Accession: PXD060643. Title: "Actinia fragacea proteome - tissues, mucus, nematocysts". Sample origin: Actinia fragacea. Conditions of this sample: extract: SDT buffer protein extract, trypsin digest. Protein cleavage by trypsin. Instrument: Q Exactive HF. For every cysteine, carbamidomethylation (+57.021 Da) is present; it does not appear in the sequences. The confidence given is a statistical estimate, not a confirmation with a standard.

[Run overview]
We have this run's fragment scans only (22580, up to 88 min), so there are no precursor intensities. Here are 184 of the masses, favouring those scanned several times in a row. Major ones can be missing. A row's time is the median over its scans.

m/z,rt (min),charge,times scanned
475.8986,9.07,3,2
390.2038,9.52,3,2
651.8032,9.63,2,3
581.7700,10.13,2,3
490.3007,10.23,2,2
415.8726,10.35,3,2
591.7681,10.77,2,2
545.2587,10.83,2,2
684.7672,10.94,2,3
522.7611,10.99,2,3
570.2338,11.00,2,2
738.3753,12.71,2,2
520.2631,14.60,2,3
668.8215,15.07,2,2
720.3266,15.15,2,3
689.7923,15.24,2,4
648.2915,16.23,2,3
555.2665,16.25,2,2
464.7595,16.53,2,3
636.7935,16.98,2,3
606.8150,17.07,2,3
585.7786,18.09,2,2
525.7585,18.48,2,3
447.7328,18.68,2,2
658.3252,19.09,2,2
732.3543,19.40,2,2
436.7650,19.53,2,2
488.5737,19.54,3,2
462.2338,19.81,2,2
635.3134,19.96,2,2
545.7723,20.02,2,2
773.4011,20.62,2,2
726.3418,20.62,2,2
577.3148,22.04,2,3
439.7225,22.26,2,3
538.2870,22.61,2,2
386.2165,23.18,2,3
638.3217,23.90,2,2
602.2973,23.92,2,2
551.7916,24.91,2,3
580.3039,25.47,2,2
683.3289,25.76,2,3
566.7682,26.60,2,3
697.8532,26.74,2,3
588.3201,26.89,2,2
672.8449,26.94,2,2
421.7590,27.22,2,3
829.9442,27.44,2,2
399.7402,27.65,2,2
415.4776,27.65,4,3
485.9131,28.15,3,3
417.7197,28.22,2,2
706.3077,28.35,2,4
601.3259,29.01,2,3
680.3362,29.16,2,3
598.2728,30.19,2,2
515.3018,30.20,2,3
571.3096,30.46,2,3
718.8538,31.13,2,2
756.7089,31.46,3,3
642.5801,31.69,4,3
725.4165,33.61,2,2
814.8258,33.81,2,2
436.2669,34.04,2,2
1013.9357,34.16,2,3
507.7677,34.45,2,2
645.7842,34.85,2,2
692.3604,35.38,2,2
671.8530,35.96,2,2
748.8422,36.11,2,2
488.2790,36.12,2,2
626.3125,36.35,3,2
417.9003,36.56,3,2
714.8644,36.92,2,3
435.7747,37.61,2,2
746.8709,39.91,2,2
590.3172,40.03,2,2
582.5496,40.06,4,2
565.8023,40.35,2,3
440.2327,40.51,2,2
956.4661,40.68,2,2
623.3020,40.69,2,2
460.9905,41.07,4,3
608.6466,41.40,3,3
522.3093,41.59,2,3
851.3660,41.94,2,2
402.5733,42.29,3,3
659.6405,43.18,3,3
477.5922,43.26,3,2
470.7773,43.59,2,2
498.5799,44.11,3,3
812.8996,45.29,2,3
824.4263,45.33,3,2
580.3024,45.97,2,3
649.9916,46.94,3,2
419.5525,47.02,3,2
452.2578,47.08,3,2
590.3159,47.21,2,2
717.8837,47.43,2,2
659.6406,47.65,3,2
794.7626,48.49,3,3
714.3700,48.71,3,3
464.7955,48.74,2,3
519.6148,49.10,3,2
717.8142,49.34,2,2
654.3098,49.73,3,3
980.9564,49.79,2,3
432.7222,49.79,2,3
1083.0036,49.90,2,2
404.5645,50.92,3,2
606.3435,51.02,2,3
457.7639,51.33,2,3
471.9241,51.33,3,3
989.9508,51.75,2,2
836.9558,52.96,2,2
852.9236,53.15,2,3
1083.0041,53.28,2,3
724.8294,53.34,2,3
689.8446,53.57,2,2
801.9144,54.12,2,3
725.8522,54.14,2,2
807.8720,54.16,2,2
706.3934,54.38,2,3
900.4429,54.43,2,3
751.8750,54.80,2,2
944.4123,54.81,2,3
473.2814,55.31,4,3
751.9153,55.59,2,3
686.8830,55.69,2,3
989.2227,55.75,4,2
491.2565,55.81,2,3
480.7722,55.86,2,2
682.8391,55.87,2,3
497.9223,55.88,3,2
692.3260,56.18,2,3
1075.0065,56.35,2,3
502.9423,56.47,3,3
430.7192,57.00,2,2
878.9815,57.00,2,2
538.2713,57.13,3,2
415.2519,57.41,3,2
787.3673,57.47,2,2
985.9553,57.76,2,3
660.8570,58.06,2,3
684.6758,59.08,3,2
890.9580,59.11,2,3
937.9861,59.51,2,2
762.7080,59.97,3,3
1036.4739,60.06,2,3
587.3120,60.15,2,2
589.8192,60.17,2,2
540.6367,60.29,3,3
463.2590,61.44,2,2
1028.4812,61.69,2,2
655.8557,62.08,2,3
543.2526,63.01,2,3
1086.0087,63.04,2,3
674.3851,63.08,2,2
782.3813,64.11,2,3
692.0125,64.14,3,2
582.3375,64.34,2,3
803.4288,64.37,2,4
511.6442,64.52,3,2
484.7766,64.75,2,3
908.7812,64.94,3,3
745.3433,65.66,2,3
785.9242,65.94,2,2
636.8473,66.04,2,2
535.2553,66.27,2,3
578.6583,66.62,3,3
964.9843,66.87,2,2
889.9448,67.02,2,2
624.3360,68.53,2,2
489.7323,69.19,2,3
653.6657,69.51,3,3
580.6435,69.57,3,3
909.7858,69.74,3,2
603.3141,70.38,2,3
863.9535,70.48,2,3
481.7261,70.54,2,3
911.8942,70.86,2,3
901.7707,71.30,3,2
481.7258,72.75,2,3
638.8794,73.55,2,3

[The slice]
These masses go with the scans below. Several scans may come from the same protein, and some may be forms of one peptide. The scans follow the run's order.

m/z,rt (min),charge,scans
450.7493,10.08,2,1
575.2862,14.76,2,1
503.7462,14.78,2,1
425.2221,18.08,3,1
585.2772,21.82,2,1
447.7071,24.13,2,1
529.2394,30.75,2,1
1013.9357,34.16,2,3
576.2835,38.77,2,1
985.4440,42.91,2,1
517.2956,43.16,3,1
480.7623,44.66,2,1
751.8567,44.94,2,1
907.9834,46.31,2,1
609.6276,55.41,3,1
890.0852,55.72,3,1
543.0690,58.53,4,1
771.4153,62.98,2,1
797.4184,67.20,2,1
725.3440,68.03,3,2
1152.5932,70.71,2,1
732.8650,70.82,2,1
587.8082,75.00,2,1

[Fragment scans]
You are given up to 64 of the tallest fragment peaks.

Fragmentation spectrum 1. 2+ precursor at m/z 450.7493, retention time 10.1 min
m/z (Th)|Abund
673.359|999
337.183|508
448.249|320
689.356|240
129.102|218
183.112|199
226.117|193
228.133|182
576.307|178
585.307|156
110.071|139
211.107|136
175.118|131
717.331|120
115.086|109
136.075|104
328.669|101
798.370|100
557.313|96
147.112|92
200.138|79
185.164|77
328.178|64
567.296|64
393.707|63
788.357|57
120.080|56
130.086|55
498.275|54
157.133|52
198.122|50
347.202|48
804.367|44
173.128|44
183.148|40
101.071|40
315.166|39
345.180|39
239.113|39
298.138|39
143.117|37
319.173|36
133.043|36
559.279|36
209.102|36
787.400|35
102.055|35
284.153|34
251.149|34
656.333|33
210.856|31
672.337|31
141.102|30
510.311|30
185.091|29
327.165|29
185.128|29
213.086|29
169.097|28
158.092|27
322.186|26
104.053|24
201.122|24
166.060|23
Interpreted peaks:
m/z 175.118: y1 +R
m/z 347.202: y3 +AT
m/z 448.249: y4 +T
m/z 576.307: y5 +Q
m/z 673.359: y6 +P
m/z 337.183: y6²⁺
m/z 787.400: y7 +N
m/z 228.133: b2 +LN
m/z 158.092: y1-NH3
m/z 559.279: y5-NH3
m/z 656.333: y6-NH3
m/z 328.178: y6-H2O²⁺
m/z 328.669: y6-NH3²⁺
m/z 211.107: b2-NH3
m/z 200.138: a2
m/z 198.122: PQ-CO internal
m/z 226.117: PQ internal
m/z 327.165: PQT internal
m/z 101.071: immonium Q
Top candidate: LNPQTATR (very strong)
From: Enhancer of mRNA-decapping protein 4-like isoform X1 (LOC116289775, A0A6P8H813, Actinia tenebrosa)

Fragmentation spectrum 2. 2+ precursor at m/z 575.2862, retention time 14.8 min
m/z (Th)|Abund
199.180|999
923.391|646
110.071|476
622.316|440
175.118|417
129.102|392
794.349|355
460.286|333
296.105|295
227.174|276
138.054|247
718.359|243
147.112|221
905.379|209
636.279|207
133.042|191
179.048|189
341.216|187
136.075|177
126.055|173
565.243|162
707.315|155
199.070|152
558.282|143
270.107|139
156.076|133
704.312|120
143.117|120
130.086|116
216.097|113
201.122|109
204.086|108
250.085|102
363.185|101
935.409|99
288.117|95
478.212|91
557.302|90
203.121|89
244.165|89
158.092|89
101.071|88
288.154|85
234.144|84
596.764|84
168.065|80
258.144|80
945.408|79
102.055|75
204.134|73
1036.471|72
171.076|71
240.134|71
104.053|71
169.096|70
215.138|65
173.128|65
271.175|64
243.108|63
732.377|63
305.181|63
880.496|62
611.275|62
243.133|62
Interpreted peaks:
m/z 147.112: y1 +K
m/z 234.144: y2 +S
m/z 363.185: y3 +E
m/z 478.212: y4 +D
m/z 565.243: y5 +S
m/z 636.279: y6 +A
m/z 707.315: y7 +A
m/z 794.349: y8 +S
m/z 923.391: y9 +E
m/z 1036.471: y10 +I
m/z 227.174: b2 +LI
m/z 129.102: y1-H2O
m/z 130.086: y1-NH3
m/z 905.379: y9-H2O
m/z 199.180: a2
m/z 270.107: ESA-H2O internal
m/z 288.117: ESA internal
m/z 102.055: immonium E
Top candidate: LIESAASDESK (very strong)
From: 14-3-3-like protein (LOC116304787, A0A6P8IWK4, Actinia tenebrosa)

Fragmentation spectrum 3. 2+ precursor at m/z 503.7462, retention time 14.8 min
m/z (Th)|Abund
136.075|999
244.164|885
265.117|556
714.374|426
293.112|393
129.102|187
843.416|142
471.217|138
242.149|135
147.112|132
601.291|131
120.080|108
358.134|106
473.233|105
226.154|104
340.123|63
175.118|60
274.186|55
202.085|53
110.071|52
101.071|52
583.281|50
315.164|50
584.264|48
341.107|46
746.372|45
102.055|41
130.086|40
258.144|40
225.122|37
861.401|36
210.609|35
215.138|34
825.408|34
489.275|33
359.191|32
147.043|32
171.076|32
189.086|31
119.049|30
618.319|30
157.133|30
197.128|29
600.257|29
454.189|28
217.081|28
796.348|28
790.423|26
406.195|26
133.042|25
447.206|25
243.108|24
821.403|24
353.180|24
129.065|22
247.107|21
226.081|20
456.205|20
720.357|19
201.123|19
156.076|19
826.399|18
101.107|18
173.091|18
Interpreted peaks:
m/z 147.112: y1 +K
m/z 244.164: y2 +P
m/z 359.191: y3 +D
m/z 473.233: y4 +N
m/z 601.291: y5 +Q
m/z 714.374: y6 +I
m/z 843.416: y7 +E
m/z 293.112: b2 +YE
m/z 406.195: b3 +I
m/z 129.102: y1-H2O
m/z 130.086: y1-NH3
m/z 226.154: y2-H2O
m/z 456.205: y4-NH3
m/z 583.281: y5-H2O
m/z 584.264: y5-NH3
m/z 825.408: y7-H2O
m/z 265.117: a2
m/z 242.149: IQ internal
m/z 243.108: QN internal
m/z 358.134: QND internal
m/z 471.217: IQND internal
m/z 101.071: immonium Q
m/z 101.107: immonium K
m/z 102.055: immonium E
m/z 136.075: immonium Y
Top candidate: YEIQNDPK (very strong)
From: 14-3-3-like protein (LOC116304787, A0A6P8IWK4, Actinia tenebrosa)

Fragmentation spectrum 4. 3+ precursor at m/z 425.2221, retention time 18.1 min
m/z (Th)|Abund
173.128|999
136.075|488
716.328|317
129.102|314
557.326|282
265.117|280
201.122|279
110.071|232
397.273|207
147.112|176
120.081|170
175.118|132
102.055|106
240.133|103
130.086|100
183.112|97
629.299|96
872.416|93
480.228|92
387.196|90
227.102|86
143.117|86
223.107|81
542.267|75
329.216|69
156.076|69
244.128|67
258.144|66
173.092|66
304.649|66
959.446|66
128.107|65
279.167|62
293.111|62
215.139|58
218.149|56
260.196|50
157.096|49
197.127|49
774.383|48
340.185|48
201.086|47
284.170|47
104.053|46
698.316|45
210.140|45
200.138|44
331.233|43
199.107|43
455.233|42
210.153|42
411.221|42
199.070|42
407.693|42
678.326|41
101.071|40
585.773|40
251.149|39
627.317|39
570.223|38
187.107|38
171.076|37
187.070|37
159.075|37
Interpreted peaks: -
Top candidate: unassigned

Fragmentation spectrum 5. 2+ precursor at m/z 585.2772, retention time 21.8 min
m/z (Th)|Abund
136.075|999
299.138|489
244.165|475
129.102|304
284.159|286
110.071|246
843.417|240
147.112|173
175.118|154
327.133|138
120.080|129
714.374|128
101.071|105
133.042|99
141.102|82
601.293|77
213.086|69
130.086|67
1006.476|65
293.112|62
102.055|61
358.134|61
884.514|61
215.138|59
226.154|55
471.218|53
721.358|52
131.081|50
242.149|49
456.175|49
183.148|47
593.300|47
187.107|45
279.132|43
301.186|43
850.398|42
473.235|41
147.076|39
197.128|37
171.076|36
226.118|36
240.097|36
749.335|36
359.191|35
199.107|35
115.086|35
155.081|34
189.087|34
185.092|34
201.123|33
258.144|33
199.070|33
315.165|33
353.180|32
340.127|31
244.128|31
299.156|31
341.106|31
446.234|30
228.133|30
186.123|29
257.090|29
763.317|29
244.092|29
Compared with scan 3, the neutral mass is about 163.06 Da heavier. The peaks in common include scan 3's y1, y2, y3, y4, y5, y6 and y7. Shifted by that mass: that scan's b2 to 456.175 (b3 here).
Interpreted peaks:
m/z 147.112: y1 +K
m/z 244.165: y2 +P
m/z 359.191: y3 +D
m/z 473.235: y4 +N
m/z 601.293: y5 +Q
m/z 714.374: y6 +I
m/z 843.417: y7 +E
m/z 1006.476: y8 +Y
m/z 327.133: b2 +YY
m/z 456.175: b3 +E
m/z 129.102: y1-H2O
m/z 130.086: y1-NH3
m/z 226.154: y2-H2O
m/z 299.138: a2
m/z 185.092: DP-CO internal
m/z 213.086: DP internal
m/z 242.149: IQ internal
m/z 293.112: YE internal
m/z 358.134: QND internal
m/z 471.218: IQND internal
m/z 101.071: immonium Q
m/z 102.055: immonium E
m/z 136.075: immonium Y
Top candidate: YYEIQNDPK (very strong)
From: 14-3-3-like protein (LOC116304787, A0A6P8IWK4, Actinia tenebrosa)

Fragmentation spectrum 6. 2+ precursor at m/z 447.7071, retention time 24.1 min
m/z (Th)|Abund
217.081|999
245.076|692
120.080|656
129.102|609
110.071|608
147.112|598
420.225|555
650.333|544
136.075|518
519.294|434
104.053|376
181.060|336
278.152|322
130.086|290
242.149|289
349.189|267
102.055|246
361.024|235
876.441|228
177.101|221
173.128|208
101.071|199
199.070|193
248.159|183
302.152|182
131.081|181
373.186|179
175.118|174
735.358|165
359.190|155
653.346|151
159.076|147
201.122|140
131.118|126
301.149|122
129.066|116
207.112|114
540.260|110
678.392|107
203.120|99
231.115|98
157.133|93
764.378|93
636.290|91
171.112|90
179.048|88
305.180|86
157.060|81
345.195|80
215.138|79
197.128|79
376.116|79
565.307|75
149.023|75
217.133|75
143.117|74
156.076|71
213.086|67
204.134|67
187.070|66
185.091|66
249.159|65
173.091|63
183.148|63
Interpreted peaks:
m/z 147.112: y1 +K
m/z 278.152: y2 +M
m/z 349.189: y3 +A
m/z 420.225: y4 +A
m/z 519.294: y5 +V
m/z 650.333: y6 +M
m/z 245.076: b2 +DE
m/z 376.116: b3 +M
m/z 129.102: y1-H2O
m/z 130.086: y1-NH3
m/z 217.081: a2
m/z 242.149: VAA internal
m/z 302.152: MVA internal
m/z 373.186: MVAA internal
m/z 102.055: immonium E
m/z 104.053: immonium M
Top candidate: DEMVAAMK (very strong)
From: 14-3-3-like protein (LOC116304787, A0A6P8IWK4, Actinia tenebrosa)

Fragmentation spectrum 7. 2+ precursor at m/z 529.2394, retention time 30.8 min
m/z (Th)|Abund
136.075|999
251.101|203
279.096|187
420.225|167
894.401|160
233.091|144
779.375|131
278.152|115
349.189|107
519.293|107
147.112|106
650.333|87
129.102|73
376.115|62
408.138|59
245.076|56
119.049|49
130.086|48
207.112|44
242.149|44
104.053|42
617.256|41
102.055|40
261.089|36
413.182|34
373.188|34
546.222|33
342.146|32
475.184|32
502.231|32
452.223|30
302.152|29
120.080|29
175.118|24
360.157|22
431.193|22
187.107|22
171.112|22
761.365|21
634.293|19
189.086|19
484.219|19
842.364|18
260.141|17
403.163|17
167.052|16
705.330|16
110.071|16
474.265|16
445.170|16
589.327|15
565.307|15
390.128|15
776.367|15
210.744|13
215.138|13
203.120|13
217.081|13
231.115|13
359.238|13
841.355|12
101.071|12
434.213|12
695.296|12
Relative to scan 6, this peptide measures about 163.06 Da heavier. Shared peaks include scan 6's y1, y2, y3, y4, y5 and y6. Shifted by that mass: that scan's b2 to 408.138 (b3 here).
Interpreted peaks:
m/z 147.112: y1 +K
m/z 278.152: y2 +M
m/z 349.189: y3 +A
m/z 420.225: y4 +A
m/z 519.293: y5 +V
m/z 650.333: y6 +M
m/z 779.375: y7 +E
m/z 894.401: y8 +D
m/z 279.096: b2 +YD
m/z 408.138: b3 +E
m/z 129.102: y1-H2O
m/z 130.086: y1-NH3
m/z 260.141: y2-H2O
m/z 761.365: y7-H2O
m/z 261.089: b2-H2O
m/z 390.128: b3-H2O
m/z 251.101: a2
m/z 171.112: VA internal
m/z 203.120: MV-CO internal
m/z 217.081: DE-CO internal
m/z 231.115: MV internal
m/z 242.149: VAA internal
m/z 245.076: DE internal
m/z 302.152: MVA internal
m/z 342.146: EMV-H2O internal
m/z 360.157: EMV internal
m/z 373.188: MVAA internal
m/z 376.115: DEM internal
m/z 431.193: EMVA internal
m/z 475.184: DEMV internal
m/z 102.055: immonium E
m/z 104.053: immonium M
m/z 136.075: immonium Y
Top candidate: YDEMVAAMK (very strong)
From: 14-3-3-like protein (LOC116304787, A0A6P8IWK4, Actinia tenebrosa)

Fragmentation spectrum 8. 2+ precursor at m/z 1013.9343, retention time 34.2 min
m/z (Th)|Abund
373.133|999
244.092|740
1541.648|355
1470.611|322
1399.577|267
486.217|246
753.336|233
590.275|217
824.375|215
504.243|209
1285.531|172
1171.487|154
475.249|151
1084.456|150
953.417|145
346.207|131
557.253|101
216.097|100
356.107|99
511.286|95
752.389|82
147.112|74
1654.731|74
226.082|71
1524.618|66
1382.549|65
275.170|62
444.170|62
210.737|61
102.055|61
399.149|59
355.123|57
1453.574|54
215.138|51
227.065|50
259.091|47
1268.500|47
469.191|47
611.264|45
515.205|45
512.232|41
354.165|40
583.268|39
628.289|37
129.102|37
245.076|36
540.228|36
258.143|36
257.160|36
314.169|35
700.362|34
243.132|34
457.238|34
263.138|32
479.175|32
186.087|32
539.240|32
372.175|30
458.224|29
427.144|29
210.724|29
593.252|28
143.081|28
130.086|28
Interpreted peaks:
m/z 147.112: y1 +K
m/z 275.170: y2 +Q
m/z 346.207: y3 +A
m/z 475.249: y4 +E
m/z 590.275: y5 +D
m/z 753.336: y6 +Y
m/z 824.375: y7 +A
m/z 953.417: y8 +E
m/z 1084.456: y9 +M
m/z 1171.487: y10 +S
m/z 1285.531: y11 +N
m/z 1399.577: y12 +N
m/z 1470.611: y13 +A
m/z 1541.648: y14 +A
m/z 1654.731: y15 +I
m/z 244.092: b2 +NE
m/z 373.133: b3 +E
m/z 486.217: b4 +I
m/z 557.253: b5 +A
m/z 628.289: b6 +A
m/z 129.102: y1-H2O
m/z 130.086: y1-NH3
m/z 257.160: y2-H2O
m/z 258.143: y2-NH3
m/z 457.238: y4-H2O
m/z 458.224: y4-NH3
m/z 1268.500: y11-NH3
m/z 1382.549: y12-NH3
m/z 1453.574: y13-NH3
m/z 1524.618: y14-NH3
m/z 226.082: b2-H2O
m/z 227.065: b2-NH3
m/z 355.123: b3-H2O
m/z 356.107: b3-NH3
m/z 469.191: b4-NH3
m/z 539.240: b5-H2O
m/z 540.228: b5-NH3
m/z 611.264: b6-NH3
m/z 216.097: a2
m/z 143.081: AA internal
m/z 186.087: AN internal
m/z 215.138: EI-CO internal
m/z 243.132: EI internal
m/z 245.076: DE internal
m/z 259.091: EE internal
m/z 314.169: EIA internal
m/z 354.165: EEI-H2O internal
m/z 372.175: EEI internal
m/z 444.170: DEAQ internal
m/z 479.175: EAYD internal
m/z 102.055: immonium E
Top candidate: NEEIAANNSMEAYDEAQK (very strong)
From: 14-3-3-like protein (LOC116304787, A0A6P8IWK4, Actinia tenebrosa)

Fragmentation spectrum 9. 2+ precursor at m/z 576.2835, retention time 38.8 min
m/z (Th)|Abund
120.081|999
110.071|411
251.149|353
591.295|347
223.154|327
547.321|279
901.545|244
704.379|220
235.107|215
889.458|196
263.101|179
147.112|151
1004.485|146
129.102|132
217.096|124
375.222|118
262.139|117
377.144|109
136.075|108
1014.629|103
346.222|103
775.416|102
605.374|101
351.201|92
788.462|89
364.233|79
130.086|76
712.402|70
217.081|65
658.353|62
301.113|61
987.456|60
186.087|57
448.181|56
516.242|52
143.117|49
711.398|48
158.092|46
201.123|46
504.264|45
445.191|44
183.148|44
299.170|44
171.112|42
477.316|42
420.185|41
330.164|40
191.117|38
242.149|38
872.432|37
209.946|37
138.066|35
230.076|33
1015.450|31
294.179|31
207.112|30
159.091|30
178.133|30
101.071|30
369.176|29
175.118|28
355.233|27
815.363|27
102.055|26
Interpreted peaks:
m/z 147.112: y1 +K
m/z 262.139: y2 +D
m/z 375.222: y3 +L
m/z 504.264: y4 +E
m/z 591.295: y5 +S
m/z 704.379: y6 +I
m/z 775.416: y7 +A
m/z 889.458: y8 +N
m/z 1004.485: y9 +D
m/z 263.101: b2 +FD
m/z 377.144: b3 +N
m/z 448.181: b4 +A
m/z 129.102: y1-H2O
m/z 130.086: y1-NH3
m/z 235.107: a2
m/z 420.185: a4
m/z 158.092: NA-CO internal
m/z 186.087: NA internal
m/z 201.123: IS internal
m/z 217.081: SE internal
m/z 230.076: DN internal
m/z 299.170: NAI internal
m/z 301.113: DNA internal
m/z 330.164: ISE internal
m/z 445.191: SELD internal
m/z 102.055: immonium E
m/z 120.081: immonium F
Top candidate: FDNAISELDK (very strong)
From: 14-3-3-like protein (LOC116304787, A0A6P8IWK4, Actinia tenebrosa)

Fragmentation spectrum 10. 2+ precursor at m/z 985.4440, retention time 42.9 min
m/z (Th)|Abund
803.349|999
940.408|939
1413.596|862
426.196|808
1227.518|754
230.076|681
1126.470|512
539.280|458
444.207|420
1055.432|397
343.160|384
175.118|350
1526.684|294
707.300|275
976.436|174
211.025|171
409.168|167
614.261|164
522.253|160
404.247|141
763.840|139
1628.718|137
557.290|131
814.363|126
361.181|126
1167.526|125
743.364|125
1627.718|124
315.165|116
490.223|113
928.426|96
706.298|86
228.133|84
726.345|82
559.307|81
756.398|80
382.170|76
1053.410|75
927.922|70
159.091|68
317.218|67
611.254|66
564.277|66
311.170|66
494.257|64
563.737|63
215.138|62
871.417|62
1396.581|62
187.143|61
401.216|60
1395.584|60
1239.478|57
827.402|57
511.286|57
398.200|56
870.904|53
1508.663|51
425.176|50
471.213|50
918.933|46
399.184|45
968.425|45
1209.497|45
Interpreted peaks:
m/z 175.118: y1 +R
m/z 361.181: y3 +AD
m/z 490.223: y4 +E
m/z 706.298: y6 +SE
m/z 803.349: y7 +P
m/z 940.408: y8 +H
m/z 1055.432: y9 +D
m/z 1126.470: y10 +A
m/z 563.737: y10²⁺
m/z 1227.518: y11 +T
m/z 614.261: y11²⁺
m/z 1413.596: y12 +W
m/z 707.300: y12²⁺
m/z 1526.684: y13 +L
m/z 763.840: y13²⁺
m/z 1627.718: y14 +T
m/z 814.363: y14²⁺
m/z 870.904: y15²⁺ +L
m/z 927.922: y16²⁺ +N
m/z 230.076: b2 +DN
m/z 343.160: b3 +L
m/z 444.207: b4 +T
m/z 557.290: b5 +L
m/z 743.364: b6 +W
m/z 1167.526: b10
m/z 1209.497: y11-H2O
m/z 1395.584: y12-H2O
m/z 1396.581: y12-NH3
m/z 1508.663: y13-H2O
m/z 918.933: y16-H2O²⁺
m/z 426.196: b4-H2O
m/z 539.280: b5-H2O
m/z 726.345: b6-NH3
m/z 315.165: a3
m/z 976.436: precursor-H2O²⁺
m/z 187.143: LT-CO internal
m/z 215.138: LT internal
m/z 228.133: NL internal
m/z 401.216: TLW internal
m/z 425.176: TADH internal
m/z 159.091: immonium W
m/z 928.426: y16²⁺+i
m/z 1628.718: y14+i
Top candidate: DNLTLWTADHPSEEADR (very strong)
From: 14-3-3-like protein (LOC116304787, A0A6P8IWK4, Actinia tenebrosa)

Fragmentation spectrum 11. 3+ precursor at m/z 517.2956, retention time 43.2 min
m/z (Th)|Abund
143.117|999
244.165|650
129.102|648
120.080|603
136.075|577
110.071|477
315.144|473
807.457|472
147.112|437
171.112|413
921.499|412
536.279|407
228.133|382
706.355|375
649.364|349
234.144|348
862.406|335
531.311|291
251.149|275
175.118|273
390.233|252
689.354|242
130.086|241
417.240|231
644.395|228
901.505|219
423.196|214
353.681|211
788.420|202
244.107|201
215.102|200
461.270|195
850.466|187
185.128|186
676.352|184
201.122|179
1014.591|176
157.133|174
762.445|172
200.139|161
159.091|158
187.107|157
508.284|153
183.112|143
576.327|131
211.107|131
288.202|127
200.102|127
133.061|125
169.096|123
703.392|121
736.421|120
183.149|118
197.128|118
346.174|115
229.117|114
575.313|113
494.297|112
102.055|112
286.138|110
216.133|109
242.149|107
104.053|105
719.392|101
Interpreted peaks:
m/z 147.112: y1 +K
m/z 234.144: y2 +S
m/z 390.233: y4 +GV
m/z 461.270: y5 +A
m/z 575.313: y6 +N
m/z 689.354: y7 +N
m/z 788.420: y8 +V
m/z 901.505: y9 +L
m/z 1014.591: y10 +L
m/z 576.327: y11²⁺ +H
m/z 171.112: b2 +LG
m/z 286.138: b3 +D
m/z 536.279: b5 +IH
m/z 649.364: b6 +L
m/z 762.445: b7 +L
m/z 129.102: y1-H2O
m/z 130.086: y1-NH3
m/z 216.133: y2-H2O
m/z 187.107: y4-NH3²⁺
m/z 143.117: a2
m/z 508.284: a5
m/z 228.133: AGV internal
m/z 423.196: GDIH internal
m/z 110.071: immonium H
Top candidate: LGDIHLLVNNAGVSK (very strong)
From: D-erythrulose reductase-like (LOC116308642, A0A6P8J5K9, Actinia tenebrosa)

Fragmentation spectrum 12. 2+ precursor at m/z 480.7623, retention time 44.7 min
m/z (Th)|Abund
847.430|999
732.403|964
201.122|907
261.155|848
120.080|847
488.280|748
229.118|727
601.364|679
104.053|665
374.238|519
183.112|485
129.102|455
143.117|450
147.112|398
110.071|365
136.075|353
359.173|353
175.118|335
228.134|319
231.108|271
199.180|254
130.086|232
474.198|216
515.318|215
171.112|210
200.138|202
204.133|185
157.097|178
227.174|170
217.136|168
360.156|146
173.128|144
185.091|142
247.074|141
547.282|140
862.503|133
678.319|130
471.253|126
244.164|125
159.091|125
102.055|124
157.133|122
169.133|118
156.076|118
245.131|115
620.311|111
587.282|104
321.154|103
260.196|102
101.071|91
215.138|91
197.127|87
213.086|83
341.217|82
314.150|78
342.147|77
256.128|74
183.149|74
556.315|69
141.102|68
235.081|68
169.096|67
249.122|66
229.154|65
Interpreted peaks:
m/z 147.112: y1 +K
m/z 204.133: y2 +G
m/z 261.155: y3 +G
m/z 374.238: y4 +I
m/z 488.280: y5 +N
m/z 601.364: y6 +L
m/z 732.403: y7 +M
m/z 847.430: y8 +D
m/z 229.118: b2 +ID
m/z 360.156: b3 +M
m/z 587.282: b5 +LN
m/z 129.102: y1-H2O
m/z 130.086: y1-NH3
m/z 471.253: y5-NH3
m/z 342.147: b3-H2O
m/z 201.122: a2
m/z 143.117: IG-CO internal
m/z 171.112: IG internal
m/z 200.138: LN-CO internal
m/z 217.136: ML-CO internal
m/z 228.134: LN internal
m/z 245.131: ML internal
m/z 247.074: DM internal
m/z 341.217: LNI internal
m/z 359.173: MLN internal
m/z 474.198: DMLN internal
m/z 104.053: immonium M
Top candidate: IDMLNIGGK (very strong)
From: Enhancer of mRNA-decapping protein 4-like isoform X1 (LOC116289775, A0A6P8H813, Actinia tenebrosa)

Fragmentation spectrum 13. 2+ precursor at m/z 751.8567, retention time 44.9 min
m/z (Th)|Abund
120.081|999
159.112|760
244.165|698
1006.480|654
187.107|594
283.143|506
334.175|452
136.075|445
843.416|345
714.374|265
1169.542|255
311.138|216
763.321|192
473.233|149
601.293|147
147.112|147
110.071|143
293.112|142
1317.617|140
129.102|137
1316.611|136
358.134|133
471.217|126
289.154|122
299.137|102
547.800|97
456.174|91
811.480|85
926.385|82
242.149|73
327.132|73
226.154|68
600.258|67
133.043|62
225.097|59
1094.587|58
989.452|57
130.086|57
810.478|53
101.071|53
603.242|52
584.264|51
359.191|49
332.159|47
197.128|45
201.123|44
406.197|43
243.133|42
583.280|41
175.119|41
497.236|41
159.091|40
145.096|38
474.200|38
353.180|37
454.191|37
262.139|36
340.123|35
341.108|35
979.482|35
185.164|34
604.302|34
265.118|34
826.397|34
Compared with scan 5, this peptide measures about 333.16 Da heavier. Shared peaks include that scan's y1, y2, y3, y4, y5, y6, y7 and y8.
Interpreted peaks:
m/z 147.112: y1 +K
m/z 244.165: y2 +P
m/z 359.191: y3 +D
m/z 473.233: y4 +N
m/z 601.293: y5 +Q
m/z 714.374: y6 +I
m/z 843.416: y7 +E
m/z 1006.480: y8 +Y
m/z 1169.542: y9 +Y
m/z 1316.611: y10 +F
m/z 187.107: b2 +SV
m/z 334.175: b3 +F
m/z 497.236: b4 +Y
m/z 129.102: y1-H2O
m/z 130.086: y1-NH3
m/z 226.154: y2-H2O
m/z 583.280: y5-H2O
m/z 584.264: y5-NH3
m/z 826.397: y7-NH3
m/z 989.452: y8-NH3
m/z 159.112: a2
m/z 242.149: IQ internal
m/z 243.133: EI internal
m/z 265.118: YE-CO internal
m/z 283.143: FY-CO internal
m/z 293.112: YE internal
m/z 299.137: YY-CO internal
m/z 311.138: FY internal
m/z 327.132: YY internal
m/z 358.134: QND internal
m/z 406.197: YEI internal
m/z 456.174: YYE internal
m/z 471.217: IQND internal
m/z 474.200: FYY internal
m/z 603.242: FYYE internal
m/z 101.071: immonium Q
m/z 120.081: immonium F
m/z 136.075: immonium Y
m/z 1317.617: y10+i
Top candidate: SVFYYEIQNDPK (strong)
From: 14-3-3-like protein (LOC116304787, A0A6P8IWK4, Actinia tenebrosa)

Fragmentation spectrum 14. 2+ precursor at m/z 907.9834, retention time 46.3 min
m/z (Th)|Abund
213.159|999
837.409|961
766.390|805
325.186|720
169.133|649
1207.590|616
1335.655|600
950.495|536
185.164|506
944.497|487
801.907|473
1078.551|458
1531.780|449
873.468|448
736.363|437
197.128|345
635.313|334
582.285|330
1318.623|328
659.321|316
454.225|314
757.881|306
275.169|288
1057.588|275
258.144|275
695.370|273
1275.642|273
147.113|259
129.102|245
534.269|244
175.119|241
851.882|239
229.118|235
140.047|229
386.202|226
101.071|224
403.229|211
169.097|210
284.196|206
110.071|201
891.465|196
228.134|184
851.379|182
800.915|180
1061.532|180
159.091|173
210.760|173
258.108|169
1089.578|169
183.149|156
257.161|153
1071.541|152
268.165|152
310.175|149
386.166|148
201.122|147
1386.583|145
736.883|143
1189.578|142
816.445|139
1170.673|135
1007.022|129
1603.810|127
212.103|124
Interpreted peaks:
m/z 147.113: y1 +K
m/z 275.169: y2 +Q
m/z 403.229: y3 +Q
m/z 534.269: y4 +M
m/z 635.313: y5 +T
m/z 736.363: y6 +T
m/z 837.409: y7 +T
m/z 950.495: y8 +L
m/z 1078.551: y9 +Q
m/z 1207.590: y10 +E
m/z 1335.655: y11 +Q
m/z 1531.780: y13 +PV
m/z 766.390: y13²⁺
m/z 801.907: y14²⁺ +A
m/z 213.159: b2 +VL
m/z 284.196: b3 +A
m/z 129.102: y1-H2O
m/z 257.161: y2-H2O
m/z 258.144: y2-NH3
m/z 386.202: y3-NH3
m/z 1061.532: y9-NH3
m/z 1189.578: y10-H2O
m/z 1318.623: y11-NH3
m/z 659.321: y11-H2O²⁺
m/z 757.881: y13-NH3²⁺
m/z 185.164: a2
m/z 169.097: AP internal
m/z 169.133: PV-CO internal
m/z 197.128: PV internal
m/z 228.134: VQ internal
m/z 258.108: QE internal
m/z 268.165: APV internal
m/z 325.186: PVQ internal
m/z 386.166: QEQ internal
m/z 454.225: PVQE internal
m/z 582.285: PVQEQ internal
m/z 695.370: PVQEQL internal
m/z 101.071: immonium Q
Top candidate: VLAPVQEQLTTTMQQK (very strong)
From: Enhancer of mRNA-decapping protein 4-like isoform X1 (LOC116289775, A0A6P8H813, Actinia tenebrosa)

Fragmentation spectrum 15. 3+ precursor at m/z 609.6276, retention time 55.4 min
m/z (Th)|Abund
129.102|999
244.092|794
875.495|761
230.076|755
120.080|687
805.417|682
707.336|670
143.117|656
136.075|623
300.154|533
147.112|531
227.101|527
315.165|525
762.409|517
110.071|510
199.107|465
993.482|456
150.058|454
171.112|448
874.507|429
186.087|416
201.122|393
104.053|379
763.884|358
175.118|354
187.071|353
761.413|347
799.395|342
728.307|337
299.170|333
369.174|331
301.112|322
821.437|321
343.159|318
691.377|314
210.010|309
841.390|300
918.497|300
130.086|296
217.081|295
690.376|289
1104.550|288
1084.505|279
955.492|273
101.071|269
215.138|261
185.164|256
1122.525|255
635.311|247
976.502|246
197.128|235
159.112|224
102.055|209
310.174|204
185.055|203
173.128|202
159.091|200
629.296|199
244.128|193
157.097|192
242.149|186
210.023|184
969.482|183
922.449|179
Interpreted peaks:
m/z 147.112: y1 +K
m/z 310.174: y2 +Y
m/z 199.107: y3²⁺ +S
m/z 728.307: y6 +SED
m/z 841.390: y7 +L
m/z 969.482: y8 +K
m/z 1084.505: y9 +D
m/z 707.336: y12²⁺ +SEL
m/z 763.884: y13²⁺ +I
m/z 799.395: y14²⁺ +A
m/z 230.076: b2 +DN
m/z 301.112: b3 +A
m/z 129.102: y1-H2O
m/z 130.086: y1-NH3
m/z 299.170: NAI internal
m/z 102.055: immonium E
m/z 136.075: immonium Y
Top candidate: DNAISELDKLSEDSYK (very strong)
From: 14-3-3-like protein (LOC116304787, A0A6P8IWK4, Actinia tenebrosa)

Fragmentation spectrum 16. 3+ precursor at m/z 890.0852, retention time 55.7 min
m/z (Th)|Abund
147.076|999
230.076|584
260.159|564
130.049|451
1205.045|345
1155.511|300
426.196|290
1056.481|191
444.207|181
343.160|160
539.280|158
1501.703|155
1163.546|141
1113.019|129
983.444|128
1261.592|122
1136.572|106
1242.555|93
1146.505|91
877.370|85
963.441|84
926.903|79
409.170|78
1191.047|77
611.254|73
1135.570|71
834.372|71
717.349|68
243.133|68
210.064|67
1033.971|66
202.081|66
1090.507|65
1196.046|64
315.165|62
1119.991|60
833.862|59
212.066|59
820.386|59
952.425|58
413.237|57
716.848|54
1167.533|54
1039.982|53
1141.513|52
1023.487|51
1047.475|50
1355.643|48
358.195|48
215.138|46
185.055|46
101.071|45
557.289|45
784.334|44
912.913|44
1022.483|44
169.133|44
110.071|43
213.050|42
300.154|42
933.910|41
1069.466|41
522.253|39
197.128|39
Relative to scan 10, this peptide measures about 698.36 Da heavier. The peaks in common include that scan's b2, b3, b4, b5 and b10. Shifted by that mass, divided by the ion's charge: scan 10's y7 to 1501.703 (y14 here), y10²⁺ to 912.913 (y17²⁺ here), y11²⁺ to 963.441 (y18²⁺ here), y12²⁺ to 1056.481 (y19²⁺ here), y13²⁺ to 1113.019 (y20²⁺ here).
Interpreted peaks:
m/z 147.076: y1 +Q
m/z 260.159: y2 +L
m/z 1501.703: y14
m/z 912.913: y17²⁺ +ADH
m/z 963.441: y18²⁺ +T
m/z 1056.481: y19²⁺ +W
m/z 1113.019: y20²⁺ +L
m/z 1163.546: y21²⁺ +T
m/z 230.076: b2 +DN
m/z 343.160: b3 +L
m/z 444.207: b4 +T
m/z 557.289: b5 +L
m/z 1167.533: b10
m/z 1069.466: b19²⁺
m/z 1119.991: b20²⁺ +T
m/z 1155.511: b21²⁺ +A
m/z 1205.045: b22²⁺ +V
m/z 1261.592: b23²⁺ +L
m/z 130.049: y1-NH3
m/z 243.133: y2-NH3
m/z 413.237: y4-NH3
m/z 1047.475: y19-H2O²⁺
m/z 212.066: b2-H2O
m/z 213.050: b2-NH3
m/z 426.196: b4-H2O
m/z 539.280: b5-H2O
m/z 1146.505: b21-H2O²⁺
m/z 1196.046: b22-H2O²⁺
m/z 202.081: a2
m/z 315.165: a3
m/z 197.128: LT-H2O internal
m/z 215.138: LT internal
m/z 101.071: immonium Q
m/z 110.071: immonium H
Top candidate: DNLTLWTADHPSEEADRGETAVLQ (very strong)
From: 14-3-3-like protein (LOC116304787, A0A6P8IWK4, Actinia tenebrosa)

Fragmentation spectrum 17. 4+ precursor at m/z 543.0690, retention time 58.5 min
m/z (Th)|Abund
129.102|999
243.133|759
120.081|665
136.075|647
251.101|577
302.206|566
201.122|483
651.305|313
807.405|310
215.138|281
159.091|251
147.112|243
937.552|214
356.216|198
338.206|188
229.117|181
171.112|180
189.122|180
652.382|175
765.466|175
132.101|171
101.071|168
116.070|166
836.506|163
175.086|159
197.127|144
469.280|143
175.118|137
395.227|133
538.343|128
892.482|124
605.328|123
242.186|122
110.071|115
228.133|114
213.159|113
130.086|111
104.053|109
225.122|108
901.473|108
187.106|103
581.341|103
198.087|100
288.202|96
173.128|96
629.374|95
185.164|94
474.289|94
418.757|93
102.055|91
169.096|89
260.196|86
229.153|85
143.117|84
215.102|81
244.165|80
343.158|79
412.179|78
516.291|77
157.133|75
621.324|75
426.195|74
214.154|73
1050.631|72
Interpreted peaks:
m/z 175.118: y1 +R
m/z 288.202: y2 +I
m/z 538.343: y4 +HL
m/z 652.382: y5 +N
m/z 765.466: y6 +I
m/z 836.506: y7 +A
m/z 418.757: y7²⁺
m/z 937.552: y8 +T
m/z 469.280: y8²⁺
m/z 1050.631: y9 +L
m/z 242.186: b2 +IK
m/z 892.482: b8
m/z 581.341: y10-NH3²⁺
m/z 101.071: immonium Q
m/z 110.071: immonium H
Top candidate: IKPPNLNDVQLTAINHLIR (very strong)
From: Uncharacterized protein LOC116301932 (LOC116301932, A0A6P8IJP1, Actinia tenebrosa)

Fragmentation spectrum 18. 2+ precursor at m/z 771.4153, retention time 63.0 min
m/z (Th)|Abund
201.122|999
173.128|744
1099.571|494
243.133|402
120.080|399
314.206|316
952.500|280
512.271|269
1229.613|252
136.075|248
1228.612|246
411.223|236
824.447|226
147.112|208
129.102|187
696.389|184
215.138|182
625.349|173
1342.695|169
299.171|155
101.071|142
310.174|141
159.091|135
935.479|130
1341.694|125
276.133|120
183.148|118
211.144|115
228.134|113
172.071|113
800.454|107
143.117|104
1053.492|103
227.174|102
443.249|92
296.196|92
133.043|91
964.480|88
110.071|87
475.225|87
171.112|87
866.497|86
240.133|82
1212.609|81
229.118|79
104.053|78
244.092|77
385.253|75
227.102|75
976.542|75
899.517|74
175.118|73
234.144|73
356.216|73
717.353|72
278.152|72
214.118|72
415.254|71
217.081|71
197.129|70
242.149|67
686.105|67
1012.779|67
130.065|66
Interpreted peaks:
m/z 147.112: y1 +K
m/z 310.174: y2 +Y
m/z 411.223: y3 +T
m/z 512.271: y4 +T
m/z 625.349: y5 +L
m/z 696.389: y6 +A
m/z 824.447: y7 +Q
m/z 952.500: y8 +Q
m/z 1099.571: y9 +F
m/z 1228.612: y10 +E
m/z 1341.694: y11 +L
m/z 201.122: b2 +SL
m/z 314.206: b3 +L
m/z 443.249: b4 +E
m/z 129.102: y1-H2O
m/z 935.479: y8-NH3
m/z 296.196: b3-H2O
m/z 173.128: a2
m/z 415.254: a4
m/z 197.129: LT-H2O internal
m/z 215.138: LT internal
m/z 227.174: LL internal
m/z 243.133: LE internal
m/z 276.133: FQ internal
m/z 356.216: LLE internal
m/z 475.225: FQQA internal
m/z 101.071: immonium Q
m/z 120.080: immonium F
m/z 136.075: immonium Y
m/z 1229.613: y10+i
m/z 1342.695: y11+i
Top candidate: SLLEFQQALTTYK (very strong)
From: 26S proteasome non-ATPase regulatory subunit 11A-like (LOC116290977, A0A6P8HG69, Actinia tenebrosa)

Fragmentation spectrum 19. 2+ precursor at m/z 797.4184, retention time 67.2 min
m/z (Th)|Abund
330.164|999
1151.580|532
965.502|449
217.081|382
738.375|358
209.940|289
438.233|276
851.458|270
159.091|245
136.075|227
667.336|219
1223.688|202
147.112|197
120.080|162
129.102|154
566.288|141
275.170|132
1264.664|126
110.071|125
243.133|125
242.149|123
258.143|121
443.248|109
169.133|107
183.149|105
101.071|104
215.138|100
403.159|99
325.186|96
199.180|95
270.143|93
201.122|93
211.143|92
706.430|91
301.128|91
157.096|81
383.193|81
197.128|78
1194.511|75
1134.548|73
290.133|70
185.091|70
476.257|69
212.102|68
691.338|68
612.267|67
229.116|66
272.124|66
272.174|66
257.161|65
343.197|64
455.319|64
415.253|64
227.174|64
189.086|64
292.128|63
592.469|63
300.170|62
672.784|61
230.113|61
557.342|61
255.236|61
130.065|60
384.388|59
Interpreted peaks:
m/z 147.112: y1 +K
m/z 275.170: y2 +Q
m/z 438.233: y3 +Y
m/z 566.288: y4 +Q
m/z 667.336: y5 +T
m/z 738.375: y6 +A
m/z 851.458: y7 +L
m/z 965.502: y8 +N
m/z 1151.580: y9 +W
m/z 1264.664: y10 +L
m/z 330.164: b3 +TEV
m/z 443.248: b4 +L
m/z 129.102: y1-H2O
m/z 257.161: y2-H2O
m/z 258.143: y2-NH3
m/z 1134.548: y9-NH3
m/z 415.253: a4
m/z 201.122: EV-CO internal
m/z 212.102: TQ-H2O internal
m/z 229.116: EV internal
m/z 230.113: TQ internal
m/z 272.174: LW-CO internal
m/z 292.128: QY internal
m/z 300.170: LW internal
m/z 301.128: WN internal
m/z 101.071: immonium Q
m/z 136.075: immonium Y
m/z 159.091: immonium W
Top candidate: TEVLWNLATQYQK (very strong)
From: Uncharacterized protein LOC116288498 isoform X1 (LOC116288498, A0A6P8HF14, Actinia tenebrosa)

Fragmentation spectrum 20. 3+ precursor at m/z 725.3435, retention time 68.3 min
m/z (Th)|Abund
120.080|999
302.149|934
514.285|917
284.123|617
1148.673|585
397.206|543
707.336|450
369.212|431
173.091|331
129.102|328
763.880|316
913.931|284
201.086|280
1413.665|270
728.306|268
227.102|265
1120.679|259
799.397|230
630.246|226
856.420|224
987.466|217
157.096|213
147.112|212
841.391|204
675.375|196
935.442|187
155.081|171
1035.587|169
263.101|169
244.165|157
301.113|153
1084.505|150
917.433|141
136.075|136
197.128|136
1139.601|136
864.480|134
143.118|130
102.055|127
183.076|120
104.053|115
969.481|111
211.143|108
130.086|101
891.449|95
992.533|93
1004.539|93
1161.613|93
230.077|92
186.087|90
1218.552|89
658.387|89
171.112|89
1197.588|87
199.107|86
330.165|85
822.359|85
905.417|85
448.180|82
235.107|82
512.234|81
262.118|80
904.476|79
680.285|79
Relative to scan 15, this peptide measures about 347.15 Da heavier. The peaks in common include scan 15's y3²⁺, y6, y7, y8, y9, y12²⁺, y13²⁺ and y14²⁺.
Interpreted peaks:
m/z 147.112: y1 +K
m/z 397.206: y3 +SY
m/z 199.107: y3²⁺
m/z 512.234: y4 +D
m/z 728.306: y6 +SE
m/z 841.391: y7 +L
m/z 969.481: y8 +K
m/z 1084.505: y9 +D
m/z 1197.588: y10 +L
m/z 1413.665: y12 +SE
m/z 707.336: y12²⁺
m/z 763.880: y13²⁺ +I
m/z 799.397: y14²⁺ +A
m/z 856.420: y15²⁺ +N
m/z 913.931: y16²⁺ +D
m/z 987.466: y17²⁺ +F
m/z 201.086: b2 +EA
m/z 129.102: y1-H2O
m/z 130.086: y1-NH3
m/z 905.417: y16-NH3²⁺
m/z 183.076: b2-H2O
m/z 630.246: b6-H2O
m/z 102.055: a1
m/z 173.091: a2
m/z 186.087: NA internal
m/z 230.077: DN internal
m/z 235.107: FD-CO internal
m/z 263.101: FD internal
m/z 301.113: DNA internal
m/z 330.165: ISE internal
m/z 448.180: AFDN internal
m/z 120.080: immonium F
m/z 136.075: immonium Y
Top candidate: EAFDNAISELDKLSEDSYK (very strong)
From: 14-3-3-like protein (LOC116304787, A0A6P8IWK4, Actinia tenebrosa)

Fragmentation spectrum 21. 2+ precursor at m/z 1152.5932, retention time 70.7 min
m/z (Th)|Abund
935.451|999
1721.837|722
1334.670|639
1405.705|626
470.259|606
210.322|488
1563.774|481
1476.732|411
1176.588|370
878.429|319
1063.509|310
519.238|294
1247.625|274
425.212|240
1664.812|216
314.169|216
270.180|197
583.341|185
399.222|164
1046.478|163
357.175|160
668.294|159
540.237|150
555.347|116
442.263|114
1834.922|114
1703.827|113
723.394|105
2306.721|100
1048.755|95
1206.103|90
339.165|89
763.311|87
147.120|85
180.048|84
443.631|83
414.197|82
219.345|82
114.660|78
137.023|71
Interpreted peaks:
m/z 425.212: y3 +SYR
m/z 540.237: y4 +D
m/z 668.294: y5 +Q
m/z 878.429: y7 +PI
m/z 935.451: y8 +G
m/z 1063.509: y9 +Q
m/z 1176.588: y10 +L
m/z 1247.625: y11 +A
m/z 1334.670: y12 +S
m/z 1405.705: y13 +A
m/z 1476.732: y14 +A
m/z 1563.774: y15 +S
m/z 1664.812: y16 +T
m/z 1721.837: y17 +G
m/z 1834.922: y18 +I
m/z 270.180: b3 +GVI
m/z 399.222: b4 +E
m/z 470.259: b5 +A
m/z 583.341: b6 +I
m/z 1046.478: y9-NH3
m/z 1703.827: y17-H2O
m/z 723.394: b8-H2O
m/z 442.263: a5
m/z 555.347: a6
m/z 314.169: IEA internal
m/z 357.175: IQD internal
Top candidate: GVIEAIGTSAASALQGPIQDSYR (very strong)
From: Enhancer of mRNA-decapping protein 4-like isoform X1 (LOC116289775, A0A6P8H813, Actinia tenebrosa)

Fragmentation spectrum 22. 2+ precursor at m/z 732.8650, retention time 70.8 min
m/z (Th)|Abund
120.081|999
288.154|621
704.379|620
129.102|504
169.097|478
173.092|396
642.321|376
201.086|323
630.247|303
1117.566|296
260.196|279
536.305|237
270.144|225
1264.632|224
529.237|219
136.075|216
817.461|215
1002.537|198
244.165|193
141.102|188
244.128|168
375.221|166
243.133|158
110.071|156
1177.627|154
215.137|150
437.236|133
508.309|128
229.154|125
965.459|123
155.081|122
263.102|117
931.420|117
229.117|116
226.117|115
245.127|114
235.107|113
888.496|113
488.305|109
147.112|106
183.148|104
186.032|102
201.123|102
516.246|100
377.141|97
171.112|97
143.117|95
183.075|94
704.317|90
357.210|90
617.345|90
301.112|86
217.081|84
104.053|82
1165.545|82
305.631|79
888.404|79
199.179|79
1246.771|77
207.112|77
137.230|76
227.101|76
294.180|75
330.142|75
Compared with scan 20, the neutral mass is about 709.29 Da lighter. The peaks in common include scan 20's b2. Shifted by that mass: that scan's y8 to 260.196 (y2 here), y9 to 375.221 (y3 here), y10 to 488.305 (y4 here), y12 to 704.379 (y6 here).
Interpreted peaks:
m/z 260.196: y2 +KL
m/z 375.221: y3 +D
m/z 488.305: y4 +L
m/z 617.345: y5 +E
m/z 704.379: y6 +S
m/z 817.461: y7 +I
m/z 888.496: y8 +A
m/z 1002.537: y9 +N
m/z 1117.566: y10 +D
m/z 1264.632: y11 +F
m/z 201.086: b2 +EA
m/z 357.210: y3-H2O
m/z 183.075: b2-H2O
m/z 330.142: b3-H2O
m/z 630.247: b6-H2O
m/z 173.092: a2
m/z 301.112: DNA internal
m/z 377.141: FDN internal
m/z 120.081: immonium F
Top candidate: EAFDNAISELDKL (very strong)
From: 14-3-3-like protein (LOC116304787, A0A6P8IWK4, Actinia tenebrosa)

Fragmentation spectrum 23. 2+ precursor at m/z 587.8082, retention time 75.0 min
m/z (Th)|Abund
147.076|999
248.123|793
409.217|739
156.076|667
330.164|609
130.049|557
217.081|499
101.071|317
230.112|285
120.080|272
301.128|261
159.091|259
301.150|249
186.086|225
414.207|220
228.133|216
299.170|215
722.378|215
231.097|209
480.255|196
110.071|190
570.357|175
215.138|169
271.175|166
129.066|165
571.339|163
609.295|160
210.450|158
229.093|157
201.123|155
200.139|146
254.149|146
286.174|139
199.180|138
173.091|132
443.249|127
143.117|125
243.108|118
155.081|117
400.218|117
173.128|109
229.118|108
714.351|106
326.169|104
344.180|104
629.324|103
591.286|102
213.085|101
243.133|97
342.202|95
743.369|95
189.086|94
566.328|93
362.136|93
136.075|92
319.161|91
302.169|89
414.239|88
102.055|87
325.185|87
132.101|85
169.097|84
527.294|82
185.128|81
Against scan 19, the neutral mass is about 419.22 Da lighter. Shared peaks include scan 19's b3 and b4. Shifted by that mass: scan 19's y5 to 248.123 (y2 here), y6 to 319.161 (y3 here).
Interpreted peaks:
m/z 147.076: y1 +Q
m/z 248.123: y2 +T
m/z 319.161: y3 +A
m/z 231.097: b2 +TE
m/z 330.164: b3 +V
m/z 443.249: b4 +L
m/z 629.324: b5 +W
m/z 743.369: b6 +N
m/z 129.066: y1-H2O
m/z 130.049: y1-NH3
m/z 230.112: y2-H2O
m/z 301.150: y3-H2O
m/z 414.239: y4-H2O
m/z 714.351: y6-H2O
m/z 213.085: b2-H2O
m/z 302.169: a3
m/z 286.174: LAT internal
m/z 299.170: NLA internal
m/z 342.202: EVL internal
m/z 400.218: NLAT internal
m/z 527.294: LWNL internal
m/z 101.071: immonium Q
m/z 102.055: immonium E
m/z 159.091: immonium W
Top candidate: TEVLWNLATQ (very strong)
From: Uncharacterized protein LOC116288498 isoform X1 (LOC116288498, A0A6P8HF14, Actinia tenebrosa)

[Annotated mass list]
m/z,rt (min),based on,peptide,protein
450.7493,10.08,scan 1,LNPQTATR,Enhancer of mRNA-decapping protein 4-like isoform X1 (A0A6P8H813)
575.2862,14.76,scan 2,LIESAASDESK,14-3-3-like protein (A0A6P8IWK4)
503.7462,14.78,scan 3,YEIQNDPK,14-3-3-like protein (A0A6P8IWK4)
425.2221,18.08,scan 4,unknown,-
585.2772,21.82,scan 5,YYEIQNDPK,14-3-3-like protein (A0A6P8IWK4)
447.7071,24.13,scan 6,DEMVAAMK,14-3-3-like protein (A0A6P8IWK4)
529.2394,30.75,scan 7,YDEMVAAMK,14-3-3-like protein (A0A6P8IWK4)
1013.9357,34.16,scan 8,NEEIAANNSMEAYDEAQK,14-3-3-like protein (A0A6P8IWK4)
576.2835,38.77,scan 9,FDNAISELDK,14-3-3-like protein (A0A6P8IWK4)
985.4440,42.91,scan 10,DNLTLWTADHPSEEADR,14-3-3-like protein (A0A6P8IWK4)
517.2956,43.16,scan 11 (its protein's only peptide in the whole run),LGDIHLLVNNAGVSK,D-erythrulose reductase-like (A0A6P8J5K9) (rests on one peptide)
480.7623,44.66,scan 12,IDMLNIGGK,Enhancer of mRNA-decapping protein 4-like isoform X1 (A0A6P8H813)
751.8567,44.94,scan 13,SVFYYEIQNDPK,14-3-3-like protein (A0A6P8IWK4)
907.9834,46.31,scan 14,VLAPVQEQLTTTMQQK,Enhancer of mRNA-decapping protein 4-like isoform X1 (A0A6P8H813)
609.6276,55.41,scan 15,DNAISELDKLSEDSYK,14-3-3-like protein (A0A6P8IWK4)
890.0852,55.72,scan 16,DNLTLWTADHPSEEADRGETAVLQ,14-3-3-like protein (A0A6P8IWK4)
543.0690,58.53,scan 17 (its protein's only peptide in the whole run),IKPPNLNDVQLTAINHLIR,Uncharacterized protein LOC116301932 (A0A6P8IJP1) (rests on one peptide)
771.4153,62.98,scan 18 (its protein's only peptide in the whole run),SLLEFQQALTTYK,26S proteasome non-ATPase regulatory subunit 11A-like (A0A6P8HG69) (rests on one peptide)
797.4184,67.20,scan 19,TEVLWNLATQYQK,Uncharacterized protein LOC116288498 isoform X1 (A0A6P8HF14)
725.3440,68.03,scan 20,EAFDNAISELDKLSEDSYK,14-3-3-like protein (A0A6P8IWK4)
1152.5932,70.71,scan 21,GVIEAIGTSAASALQGPIQDSYR,Enhancer of mRNA-decapping protein 4-like isoform X1 (A0A6P8H813)
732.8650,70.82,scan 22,EAFDNAISELDKL,14-3-3-like protein (A0A6P8IWK4)
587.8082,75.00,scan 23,TEVLWNLATQ,Uncharacterized protein LOC116288498 isoform X1 (A0A6P8HF14)

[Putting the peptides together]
- Scans 1, 12, 14 and 21: 4 peptides of Enhancer of mRNA-decapping protein 4-like isoform X1 (LOC116289775, A0A6P8H813, Actinia tenebrosa). These scans cover residues 13-21, 176-183, 1007-1022 and 1042-1064 of its 1347 residues.
- Scans 2, 3, 5, 6, 7, 8, 9, 10, 13, 15, 16, 20 and 22: 13 peptides of 14-3-3-like protein (LOC116304787, A0A6P8IWK4, Actinia tenebrosa). These scans cover residues 20-28, 109-119, 143-160, 181-192, 200-218 and 229-252 of its 260 residues.
- Scans 19 and 23: 2 peptides of Uncharacterized protein LOC116288498 isoform X1 (LOC116288498, A0A6P8HF14, Actinia tenebrosa). These scans cover residues 648-660 of its 781 residues.